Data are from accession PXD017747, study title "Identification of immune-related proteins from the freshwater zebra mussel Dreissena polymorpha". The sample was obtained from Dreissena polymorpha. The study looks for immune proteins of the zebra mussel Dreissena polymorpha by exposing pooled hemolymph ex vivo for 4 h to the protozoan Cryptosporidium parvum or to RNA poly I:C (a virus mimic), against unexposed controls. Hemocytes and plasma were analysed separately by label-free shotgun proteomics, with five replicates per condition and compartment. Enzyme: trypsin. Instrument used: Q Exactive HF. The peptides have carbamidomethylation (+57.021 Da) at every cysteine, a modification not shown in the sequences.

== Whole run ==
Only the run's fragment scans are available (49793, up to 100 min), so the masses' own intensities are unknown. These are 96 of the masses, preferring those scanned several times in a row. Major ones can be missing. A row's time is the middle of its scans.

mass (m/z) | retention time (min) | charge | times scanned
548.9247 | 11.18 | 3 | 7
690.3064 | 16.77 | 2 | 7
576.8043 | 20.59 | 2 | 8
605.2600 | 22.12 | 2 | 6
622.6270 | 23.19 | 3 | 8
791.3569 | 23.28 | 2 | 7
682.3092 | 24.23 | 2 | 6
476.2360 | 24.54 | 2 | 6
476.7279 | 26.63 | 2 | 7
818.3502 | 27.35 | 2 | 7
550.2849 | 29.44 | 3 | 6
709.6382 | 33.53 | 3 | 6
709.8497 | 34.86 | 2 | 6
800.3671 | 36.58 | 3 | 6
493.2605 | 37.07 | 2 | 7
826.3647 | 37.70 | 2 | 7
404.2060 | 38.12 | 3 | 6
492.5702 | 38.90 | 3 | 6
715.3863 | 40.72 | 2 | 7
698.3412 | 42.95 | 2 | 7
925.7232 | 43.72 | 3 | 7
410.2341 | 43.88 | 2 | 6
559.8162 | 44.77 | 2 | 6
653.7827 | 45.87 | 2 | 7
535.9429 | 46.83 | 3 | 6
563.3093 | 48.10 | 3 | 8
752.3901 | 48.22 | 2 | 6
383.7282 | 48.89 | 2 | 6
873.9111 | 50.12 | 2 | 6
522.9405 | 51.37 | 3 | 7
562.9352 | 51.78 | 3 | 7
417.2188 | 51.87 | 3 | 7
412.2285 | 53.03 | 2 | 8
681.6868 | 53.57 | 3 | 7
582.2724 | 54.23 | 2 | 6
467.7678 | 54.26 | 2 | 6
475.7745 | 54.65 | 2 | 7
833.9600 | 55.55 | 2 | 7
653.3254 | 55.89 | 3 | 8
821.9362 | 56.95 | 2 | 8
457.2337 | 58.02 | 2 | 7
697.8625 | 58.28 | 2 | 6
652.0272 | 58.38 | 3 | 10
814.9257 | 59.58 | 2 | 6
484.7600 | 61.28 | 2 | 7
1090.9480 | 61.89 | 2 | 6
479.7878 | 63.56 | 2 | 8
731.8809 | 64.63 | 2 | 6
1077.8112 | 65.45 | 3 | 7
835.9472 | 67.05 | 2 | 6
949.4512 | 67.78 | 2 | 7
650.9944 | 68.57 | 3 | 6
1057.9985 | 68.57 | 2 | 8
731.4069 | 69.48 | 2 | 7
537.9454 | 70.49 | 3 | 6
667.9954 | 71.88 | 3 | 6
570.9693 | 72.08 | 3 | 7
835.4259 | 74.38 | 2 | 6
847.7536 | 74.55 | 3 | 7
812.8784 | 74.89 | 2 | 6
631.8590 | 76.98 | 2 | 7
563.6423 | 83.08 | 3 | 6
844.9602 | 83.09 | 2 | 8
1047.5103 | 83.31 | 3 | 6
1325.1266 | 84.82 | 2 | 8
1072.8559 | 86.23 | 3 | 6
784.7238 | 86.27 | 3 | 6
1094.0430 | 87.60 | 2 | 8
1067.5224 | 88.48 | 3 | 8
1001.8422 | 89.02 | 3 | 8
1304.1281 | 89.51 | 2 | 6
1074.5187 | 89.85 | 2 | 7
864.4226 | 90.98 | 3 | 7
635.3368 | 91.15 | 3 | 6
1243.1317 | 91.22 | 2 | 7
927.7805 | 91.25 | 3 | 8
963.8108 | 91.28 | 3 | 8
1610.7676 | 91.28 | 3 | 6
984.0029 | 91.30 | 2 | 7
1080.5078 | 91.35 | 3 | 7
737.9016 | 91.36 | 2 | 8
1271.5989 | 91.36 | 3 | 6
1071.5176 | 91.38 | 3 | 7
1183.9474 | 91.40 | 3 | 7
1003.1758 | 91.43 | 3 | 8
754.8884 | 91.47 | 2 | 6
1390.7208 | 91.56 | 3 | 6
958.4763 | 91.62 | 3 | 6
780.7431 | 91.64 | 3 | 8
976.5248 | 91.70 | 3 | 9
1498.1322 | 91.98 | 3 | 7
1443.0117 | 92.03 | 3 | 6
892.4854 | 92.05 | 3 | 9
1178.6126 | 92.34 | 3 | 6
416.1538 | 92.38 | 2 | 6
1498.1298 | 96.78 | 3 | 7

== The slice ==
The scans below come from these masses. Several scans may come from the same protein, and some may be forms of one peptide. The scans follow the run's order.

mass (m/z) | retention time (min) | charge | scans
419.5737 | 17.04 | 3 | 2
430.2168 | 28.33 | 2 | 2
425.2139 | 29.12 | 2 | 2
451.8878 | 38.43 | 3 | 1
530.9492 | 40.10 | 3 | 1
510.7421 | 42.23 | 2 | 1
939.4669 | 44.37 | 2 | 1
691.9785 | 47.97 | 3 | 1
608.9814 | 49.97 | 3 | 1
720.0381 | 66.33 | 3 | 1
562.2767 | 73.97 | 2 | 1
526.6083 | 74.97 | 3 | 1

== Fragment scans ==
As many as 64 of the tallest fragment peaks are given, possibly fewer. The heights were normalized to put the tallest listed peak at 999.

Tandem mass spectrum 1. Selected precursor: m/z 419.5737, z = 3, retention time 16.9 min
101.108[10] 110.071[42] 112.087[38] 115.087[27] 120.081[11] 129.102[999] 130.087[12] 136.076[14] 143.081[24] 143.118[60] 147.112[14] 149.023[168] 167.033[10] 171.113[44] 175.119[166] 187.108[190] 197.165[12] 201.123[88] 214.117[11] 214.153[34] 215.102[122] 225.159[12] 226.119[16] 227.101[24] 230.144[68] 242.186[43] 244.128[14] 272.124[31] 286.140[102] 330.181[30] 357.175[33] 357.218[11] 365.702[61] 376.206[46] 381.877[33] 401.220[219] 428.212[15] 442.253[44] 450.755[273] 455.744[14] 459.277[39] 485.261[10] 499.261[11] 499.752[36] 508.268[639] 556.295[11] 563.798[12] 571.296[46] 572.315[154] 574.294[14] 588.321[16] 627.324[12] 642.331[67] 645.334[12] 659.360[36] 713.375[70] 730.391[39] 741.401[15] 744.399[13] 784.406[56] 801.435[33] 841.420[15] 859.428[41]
Top hit: LKDVAAAEAGRR
ID confidence: secure
Protein: Fibrinogen C-terminal domain-containing protein (DPMN_177885, A0A9D4EDV8)
Fragment ions:
101.108  Imm-K
112.087  Imm-R-NH3
115.087  internal-AA-CO
143.081  internal-AA
143.118  internal-VA-CO
171.113  internal-VA
175.119  y1
187.108  internal-DV-CO
214.117  internal-AAA
215.102  internal-DV
225.159  b2-NH3
230.144  y4^2
242.186  b2
244.128  internal-KD
272.124  internal-AAE
286.140  internal-DVA
330.181  y6^2
357.175  internal-DVAA
357.218  b3
365.702  y7^2
381.877  y11^3
401.220  y8^2
442.253  y4-NH3
450.755  y9^2
459.277  y4
499.261  y10-H2O^2
499.752  y10-NH3^2
508.268  y10^2
563.798  y11-NH3^2
571.296  y5-NH3
572.315  y11^2
588.321  y5
642.331  y6-NH3
659.360  y6
713.375  y7-NH3
730.391  y7
784.406  y8-NH3
801.435  y8

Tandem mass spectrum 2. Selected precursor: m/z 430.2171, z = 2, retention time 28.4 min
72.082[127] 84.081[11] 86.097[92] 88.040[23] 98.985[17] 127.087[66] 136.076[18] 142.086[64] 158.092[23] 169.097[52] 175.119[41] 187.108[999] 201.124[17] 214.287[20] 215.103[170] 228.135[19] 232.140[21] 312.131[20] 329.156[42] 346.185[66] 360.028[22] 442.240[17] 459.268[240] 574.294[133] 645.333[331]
Top hit: DVAAAEAGR
ID confidence: secure
Protein: Fibrinogen C-terminal domain-containing protein (DPMN_177885, A0A9D4EDV8)
Fragment ions:
72.082  Imm-V
88.040  a1
158.092  y1-NH3
175.119  y1
187.108  a2
215.103  b2
232.140  y2
574.294  y6
645.333  y7

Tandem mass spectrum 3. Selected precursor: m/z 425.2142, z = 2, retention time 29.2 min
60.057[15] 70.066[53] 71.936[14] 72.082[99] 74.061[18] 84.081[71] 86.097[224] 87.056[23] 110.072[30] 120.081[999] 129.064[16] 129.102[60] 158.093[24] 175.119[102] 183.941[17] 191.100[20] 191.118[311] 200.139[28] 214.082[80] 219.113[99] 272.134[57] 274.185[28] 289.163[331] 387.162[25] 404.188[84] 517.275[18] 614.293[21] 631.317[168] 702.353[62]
Top hit: FANIDNR
ID confidence: secure
Protein: Fibrinogen C-terminal domain-containing protein (DPMN_177885, A0A9D4EDV8)
Fragment ions:
86.097  Imm-L/I
87.056  Imm-N
120.081  Imm-F
158.093  y1-NH3
175.119  y1
191.118  a2
219.113  b2
272.134  y2-NH3
289.163  y2
387.162  y3-NH3
404.188  y3
517.275  y4
614.293  y5-NH3
631.317  y5
702.353  y6

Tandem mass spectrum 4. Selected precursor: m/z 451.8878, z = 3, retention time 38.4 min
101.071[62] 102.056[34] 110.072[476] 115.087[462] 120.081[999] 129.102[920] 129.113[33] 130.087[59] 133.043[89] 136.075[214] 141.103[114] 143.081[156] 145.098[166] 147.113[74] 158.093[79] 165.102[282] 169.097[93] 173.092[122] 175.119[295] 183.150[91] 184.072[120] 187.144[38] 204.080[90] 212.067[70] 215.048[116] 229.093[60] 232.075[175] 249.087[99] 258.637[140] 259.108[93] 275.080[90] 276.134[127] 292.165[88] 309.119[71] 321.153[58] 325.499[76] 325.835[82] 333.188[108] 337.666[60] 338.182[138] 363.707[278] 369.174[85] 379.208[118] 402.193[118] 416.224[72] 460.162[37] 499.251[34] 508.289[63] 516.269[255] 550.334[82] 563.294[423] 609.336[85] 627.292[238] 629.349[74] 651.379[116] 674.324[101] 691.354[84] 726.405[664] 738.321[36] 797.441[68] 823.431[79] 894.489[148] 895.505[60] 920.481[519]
Top hit: ACNNPAPLHFGR
ID confidence: secure
Protein: a variant or close relative of Fibrinogen C-terminal domain-containing protein (DPMN_177885, A0A9D4EDV8)
Fragment ions:
110.072  Imm-H
120.081  Imm-F
129.113  Imm-R
133.043  Imm-C(cam)
158.093  y1-NH3
175.119  y1
204.080  a2
232.075  b2
258.637  y4^2
363.707  y6^2
379.208  y3
460.162  b4
516.269  y4
629.349  y5
726.405  y6
797.441  y7
894.489  y8

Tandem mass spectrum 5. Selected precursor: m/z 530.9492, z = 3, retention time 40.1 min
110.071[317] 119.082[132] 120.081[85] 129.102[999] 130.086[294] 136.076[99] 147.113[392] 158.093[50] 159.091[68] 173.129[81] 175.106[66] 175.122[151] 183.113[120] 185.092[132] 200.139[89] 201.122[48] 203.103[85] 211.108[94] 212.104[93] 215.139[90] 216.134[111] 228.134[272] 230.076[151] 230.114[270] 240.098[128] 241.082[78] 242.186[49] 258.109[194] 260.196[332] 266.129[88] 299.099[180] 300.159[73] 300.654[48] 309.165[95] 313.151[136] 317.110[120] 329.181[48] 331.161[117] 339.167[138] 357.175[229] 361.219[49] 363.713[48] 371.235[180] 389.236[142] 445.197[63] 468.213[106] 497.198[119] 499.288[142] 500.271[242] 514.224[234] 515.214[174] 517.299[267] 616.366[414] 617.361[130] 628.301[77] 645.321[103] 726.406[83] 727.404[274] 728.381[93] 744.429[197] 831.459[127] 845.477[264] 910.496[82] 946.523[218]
Top hit: SKDNSITTQVQELK
ID confidence: secure
Protein: Fibrinogen C-terminal domain-containing protein (DPMN_177885, A0A9D4EDV8)
Fragment ions:
129.102  y1-H2O
130.086  y1-NH3
147.113  y1
173.129  internal-SI-CO
183.113  internal-SI-H2O
185.092  internal-TT-H2O
200.139  internal-QV-CO
201.122  internal-SI
203.103  internal-TT
212.104  internal-TQ-H2O
215.139  internal-IT
216.134  b2
228.134  internal-QV
230.076  internal-DN
230.114  internal-TQ
242.186  y2-H2O
258.109  b5-NH3^2
260.196  y2
299.099  internal-DNS-H2O
313.151  b3-H2O
317.110  internal-DNS
329.181  internal-TQV
331.161  b3
339.167  internal-VQE-H2O
357.175  internal-VQE
363.713  y6-H2O^2
389.236  y3
499.288  y4-H2O
500.271  y4-NH3
514.224  b5-H2O
515.214  b5-NH3
517.299  y4
616.366  y5
628.301  b6-NH3
645.321  b6
726.406  y6-H2O
727.404  y6-NH3
744.429  y6
845.477  y7
946.523  y8

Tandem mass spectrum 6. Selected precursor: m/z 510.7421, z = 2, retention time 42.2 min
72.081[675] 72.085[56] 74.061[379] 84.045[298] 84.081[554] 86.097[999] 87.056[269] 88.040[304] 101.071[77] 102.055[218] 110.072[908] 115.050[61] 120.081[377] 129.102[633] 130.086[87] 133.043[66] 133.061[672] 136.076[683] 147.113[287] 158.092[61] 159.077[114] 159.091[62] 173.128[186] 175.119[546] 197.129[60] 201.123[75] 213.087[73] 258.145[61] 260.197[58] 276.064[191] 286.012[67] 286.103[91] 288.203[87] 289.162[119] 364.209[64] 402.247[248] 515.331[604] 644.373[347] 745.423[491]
Top hit: DCTELLNR
ID confidence: secure
Protein: Fibrinogen C-terminal domain-containing protein (DPMN_177885, A0A9D4EDV8)
Fragment ions:
74.061  Imm-T
84.045  Imm-E-H2O
86.097  Imm-L/I
87.056  Imm-N
88.040  a1
102.055  Imm-E
133.043  Imm-C(cam)
158.092  y1-NH3
175.119  y1
276.064  b2
289.162  y2
364.209  y6-H2O^2
402.247  y3
515.331  y4
644.373  y5
745.423  y6

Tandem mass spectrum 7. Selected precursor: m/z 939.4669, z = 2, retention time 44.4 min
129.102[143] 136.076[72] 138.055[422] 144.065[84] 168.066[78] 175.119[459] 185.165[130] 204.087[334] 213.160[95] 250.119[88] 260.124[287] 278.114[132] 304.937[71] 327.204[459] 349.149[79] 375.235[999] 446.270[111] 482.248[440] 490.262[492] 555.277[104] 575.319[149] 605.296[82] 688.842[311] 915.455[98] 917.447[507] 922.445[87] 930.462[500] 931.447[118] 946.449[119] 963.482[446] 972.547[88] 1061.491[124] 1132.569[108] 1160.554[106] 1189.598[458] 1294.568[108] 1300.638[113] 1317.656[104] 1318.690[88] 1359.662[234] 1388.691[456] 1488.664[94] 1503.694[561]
Top hit: TGTIEAQVDTTRDDISR
ID confidence: probable
Protein: a variant or close relative of Fibrinogen C-terminal domain-containing protein (DPMN_177885, A0A9D4EDV8)
Fragment ions:
175.119  y1
260.124  b3
375.235  y3
482.248  y8^2
490.262  y4
555.277  b6-H2O
605.296  y5
688.842  y12^2
915.455  b9
930.462  precursor-H2O^2
946.449  y8-NH3
963.482  y8
1061.491  y9-NH3
1160.554  y10-NH3
1359.662  y12-NH3
1388.691  b13
1503.694  b14

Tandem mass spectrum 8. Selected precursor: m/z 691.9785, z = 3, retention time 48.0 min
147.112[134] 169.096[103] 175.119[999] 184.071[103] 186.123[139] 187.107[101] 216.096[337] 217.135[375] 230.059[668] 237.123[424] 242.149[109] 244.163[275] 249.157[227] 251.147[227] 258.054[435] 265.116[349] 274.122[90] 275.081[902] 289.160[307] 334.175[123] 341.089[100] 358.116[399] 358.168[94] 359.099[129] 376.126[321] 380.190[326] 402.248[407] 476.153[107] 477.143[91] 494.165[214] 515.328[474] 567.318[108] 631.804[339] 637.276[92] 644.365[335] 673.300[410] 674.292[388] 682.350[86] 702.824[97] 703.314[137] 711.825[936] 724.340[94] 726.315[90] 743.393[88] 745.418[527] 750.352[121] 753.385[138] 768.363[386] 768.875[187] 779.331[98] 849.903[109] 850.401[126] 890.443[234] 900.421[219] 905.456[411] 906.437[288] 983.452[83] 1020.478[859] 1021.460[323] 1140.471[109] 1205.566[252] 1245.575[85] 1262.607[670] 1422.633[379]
Against scan 6, this peptide measures about 1053.44 Da heavier. Recurring here: scan 6's y1, y2, y3, y4, y5 and y6.
Top hit: CNTYLCGGKDCTELLNR
ID confidence: secure
Protein: Fibrinogen C-terminal domain-containing protein (DPMN_177885, A0A9D4EDV8)
Fragment ions:
175.119  y1
186.123  internal-GK
216.096  internal-NT
237.123  internal-TY-CO
258.054  b2-NH3
265.116  internal-TY
274.122  internal-LC
275.081  b2
289.160  y2
358.116  b3-H2O
358.168  internal-GGKD
359.099  b3-NH3
376.126  b3
402.248  y3
515.328  y4
631.804  y11^2
644.365  y5
702.824  y12-H2O^2
703.314  y12-NH3^2
711.825  y12^2
745.418  y6
768.363  y13^2
849.903  y14^2
850.401  y14^2 isotope
900.421  y15^2
905.456  y7
1020.478  y8
1245.575  y11-NH3
1262.607  y11
1422.633  y12

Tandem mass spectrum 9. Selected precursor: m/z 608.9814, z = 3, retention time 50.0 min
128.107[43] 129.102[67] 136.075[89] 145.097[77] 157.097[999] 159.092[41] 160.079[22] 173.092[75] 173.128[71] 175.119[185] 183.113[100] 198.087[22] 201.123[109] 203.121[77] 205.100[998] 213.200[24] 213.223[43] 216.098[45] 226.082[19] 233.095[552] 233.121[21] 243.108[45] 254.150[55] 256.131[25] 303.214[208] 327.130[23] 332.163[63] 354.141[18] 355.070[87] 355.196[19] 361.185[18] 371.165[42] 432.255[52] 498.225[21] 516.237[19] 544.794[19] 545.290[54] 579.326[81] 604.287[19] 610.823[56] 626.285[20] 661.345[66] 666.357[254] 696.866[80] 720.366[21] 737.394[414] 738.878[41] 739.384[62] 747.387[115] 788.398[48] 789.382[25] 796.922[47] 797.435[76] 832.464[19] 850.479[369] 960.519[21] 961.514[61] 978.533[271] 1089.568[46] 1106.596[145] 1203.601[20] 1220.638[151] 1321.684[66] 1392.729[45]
Top hit: TMVTATNQQLASFEKR
ID confidence: secure
Protein: Fibrinogen C-terminal domain-containing protein (DPMN_177885, A0A9D4EDV8)
Fragment ions:
145.097  internal-TA-CO
173.092  internal-TA
173.128  internal-VT-CO
175.119  y1
183.113  internal-VT-H2O
198.087  internal-TN-H2O
201.123  internal-VT
205.100  a2
216.098  internal-TN
233.095  b2
243.108  internal-NQ
303.214  y2
332.163  b3
371.165  internal-NQQ
432.255  y3
544.794  y9-H2O^2
545.290  y9-NH3^2
579.326  y4
610.823  y10^2
661.345  y11^2
666.357  y5
696.866  y12^2
720.366  y6-NH3
737.394  y6
738.878  y13-NH3^2
739.384  y13-NH3^2 isotope
747.387  y13^2
796.922  y14^2
832.464  y7-H2O
850.479  y7
960.519  y8-H2O
961.514  y8-NH3
978.533  y8
1089.568  y9-NH3
1106.596  y9
1203.601  y10-NH3
1220.638  y10
1321.684  y11
1392.729  y12

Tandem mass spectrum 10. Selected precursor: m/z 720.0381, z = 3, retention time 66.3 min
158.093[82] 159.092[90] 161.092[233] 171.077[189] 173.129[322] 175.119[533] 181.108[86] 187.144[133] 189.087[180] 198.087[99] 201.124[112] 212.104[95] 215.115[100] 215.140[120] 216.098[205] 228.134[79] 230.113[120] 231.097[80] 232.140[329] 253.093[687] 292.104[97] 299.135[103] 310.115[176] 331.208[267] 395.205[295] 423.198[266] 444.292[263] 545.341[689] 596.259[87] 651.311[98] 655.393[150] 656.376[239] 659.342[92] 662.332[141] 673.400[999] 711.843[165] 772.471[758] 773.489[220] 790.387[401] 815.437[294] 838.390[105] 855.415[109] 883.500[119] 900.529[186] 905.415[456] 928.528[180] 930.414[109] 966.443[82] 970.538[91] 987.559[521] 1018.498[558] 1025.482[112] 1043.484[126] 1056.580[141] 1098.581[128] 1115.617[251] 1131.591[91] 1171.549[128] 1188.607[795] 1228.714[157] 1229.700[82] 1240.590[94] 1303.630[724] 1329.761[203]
Top hit: unidentified

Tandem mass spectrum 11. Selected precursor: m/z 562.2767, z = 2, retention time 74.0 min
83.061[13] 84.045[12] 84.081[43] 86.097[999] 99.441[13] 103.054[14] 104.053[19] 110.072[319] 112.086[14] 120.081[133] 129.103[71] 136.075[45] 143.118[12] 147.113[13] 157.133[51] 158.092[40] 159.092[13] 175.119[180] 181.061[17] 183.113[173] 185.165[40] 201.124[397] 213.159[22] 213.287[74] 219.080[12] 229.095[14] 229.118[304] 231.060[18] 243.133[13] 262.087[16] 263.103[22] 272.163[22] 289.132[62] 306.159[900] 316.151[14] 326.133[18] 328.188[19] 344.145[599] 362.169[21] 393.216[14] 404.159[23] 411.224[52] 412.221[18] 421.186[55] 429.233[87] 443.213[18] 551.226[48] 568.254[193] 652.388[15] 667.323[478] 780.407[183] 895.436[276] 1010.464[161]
Top hit: LDDIVFDMR
ID confidence: secure
Protein: a variant or close relative of Fibrinogen C-terminal domain-containing protein (DPMN_177885, A0A9D4EDV8)
Fragment ions:
86.097  Imm-L/I
104.053  Imm-M
112.086  Imm-R-NH3
120.081  Imm-F
158.092  y1-NH3
175.119  y1
185.165  internal-IV-CO
201.124  a2
213.159  internal-IV
229.118  b2
231.060  internal-DD
263.103  internal-FD
289.132  y2-NH3
306.159  y2
316.151  a3
326.133  b3-H2O
328.188  internal-DIV
344.145  b3
362.169  internal-VFD
404.159  y3-NH3
421.186  y3
443.213  internal-DDIV
551.226  y4-NH3
568.254  y4
667.323  y5
780.407  y6
895.436  y7
1010.464  y8

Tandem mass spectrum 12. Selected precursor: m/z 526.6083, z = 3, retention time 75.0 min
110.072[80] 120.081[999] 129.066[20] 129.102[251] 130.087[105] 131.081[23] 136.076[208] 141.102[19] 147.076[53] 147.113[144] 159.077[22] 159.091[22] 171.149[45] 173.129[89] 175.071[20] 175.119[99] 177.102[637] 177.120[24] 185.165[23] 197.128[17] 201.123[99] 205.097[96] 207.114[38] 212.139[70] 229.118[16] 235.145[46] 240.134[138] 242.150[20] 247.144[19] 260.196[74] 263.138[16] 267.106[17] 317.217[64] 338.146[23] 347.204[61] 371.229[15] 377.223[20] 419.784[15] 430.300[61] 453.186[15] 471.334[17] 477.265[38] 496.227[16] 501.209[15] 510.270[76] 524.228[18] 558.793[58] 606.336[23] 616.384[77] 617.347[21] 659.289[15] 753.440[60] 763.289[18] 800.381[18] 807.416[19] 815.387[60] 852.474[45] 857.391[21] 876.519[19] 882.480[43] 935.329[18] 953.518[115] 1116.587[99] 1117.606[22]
Top hit: GFGTVYAEHWLGLK
ID confidence: secure
Protein: a variant or close relative of Fibrinogen C-terminal domain-containing protein (DPMN_177885, A0A9D4EDV8)
Fragment ions:
110.072  Imm-H
120.081  Imm-F
129.102  y1-H2O
130.087  y1-NH3
131.081  internal-GT-CO
136.076  Imm-Y
147.113  y1
159.077  internal-GT
159.091  Imm-W
173.129  internal-TV-CO
177.102  a2
201.123  internal-TV
205.097  b2
235.145  internal-VY-CO
260.196  y2
263.138  internal-VY
267.106  internal-EH
317.217  y3
338.146  internal-AEH
377.223  y6^2
430.300  y4
453.186  internal-EHW
477.265  y8^2
501.209  internal-YAEH
524.228  internal-AEHW
558.793  y9^2
616.384  y5
753.440  y6
882.480  y7
953.518  y8
1116.587  y9

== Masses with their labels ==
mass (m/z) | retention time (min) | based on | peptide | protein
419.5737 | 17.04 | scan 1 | LKDVAAAEAGRR | Fibrinogen C-terminal domain-containing protein (A0A9D4EDV8)
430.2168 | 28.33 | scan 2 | DVAAAEAGR | Fibrinogen C-terminal domain-containing protein (A0A9D4EDV8)
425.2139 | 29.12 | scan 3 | FANIDNR | Fibrinogen C-terminal domain-containing protein (A0A9D4EDV8)
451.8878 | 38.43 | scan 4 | ACNNPAPLHFGR | a variant or close relative of Fibrinogen C-terminal domain-containing protein (A0A9D4EDV8)
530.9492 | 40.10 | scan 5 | SKDNSITTQVQELK | Fibrinogen C-terminal domain-containing protein (A0A9D4EDV8)
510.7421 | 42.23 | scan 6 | DCTELLNR | Fibrinogen C-terminal domain-containing protein (A0A9D4EDV8)
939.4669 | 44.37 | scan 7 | TGTIEAQVDTTRDDISR | a variant or close relative of Fibrinogen C-terminal domain-containing protein (A0A9D4EDV8)
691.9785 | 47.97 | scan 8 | CNTYLCGGKDCTELLNR | Fibrinogen C-terminal domain-containing protein (A0A9D4EDV8)
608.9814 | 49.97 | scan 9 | TMVTATNQQLASFEKR | Fibrinogen C-terminal domain-containing protein (A0A9D4EDV8)
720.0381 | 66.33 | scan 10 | unlabelled | -
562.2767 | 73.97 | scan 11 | LDDIVFDMR | a variant or close relative of Fibrinogen C-terminal domain-containing protein (A0A9D4EDV8)
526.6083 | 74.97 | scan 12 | GFGTVYAEHWLGLK | a variant or close relative of Fibrinogen C-terminal domain-containing protein (A0A9D4EDV8)

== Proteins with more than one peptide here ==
- Scans 1, 2, 3, 4, 5, 6, 7, 8, 9, 11 and 12: 11 peptides of Fibrinogen C-terminal domain-containing protein (DPMN_177885, A0A9D4EDV8) or of its close relatives.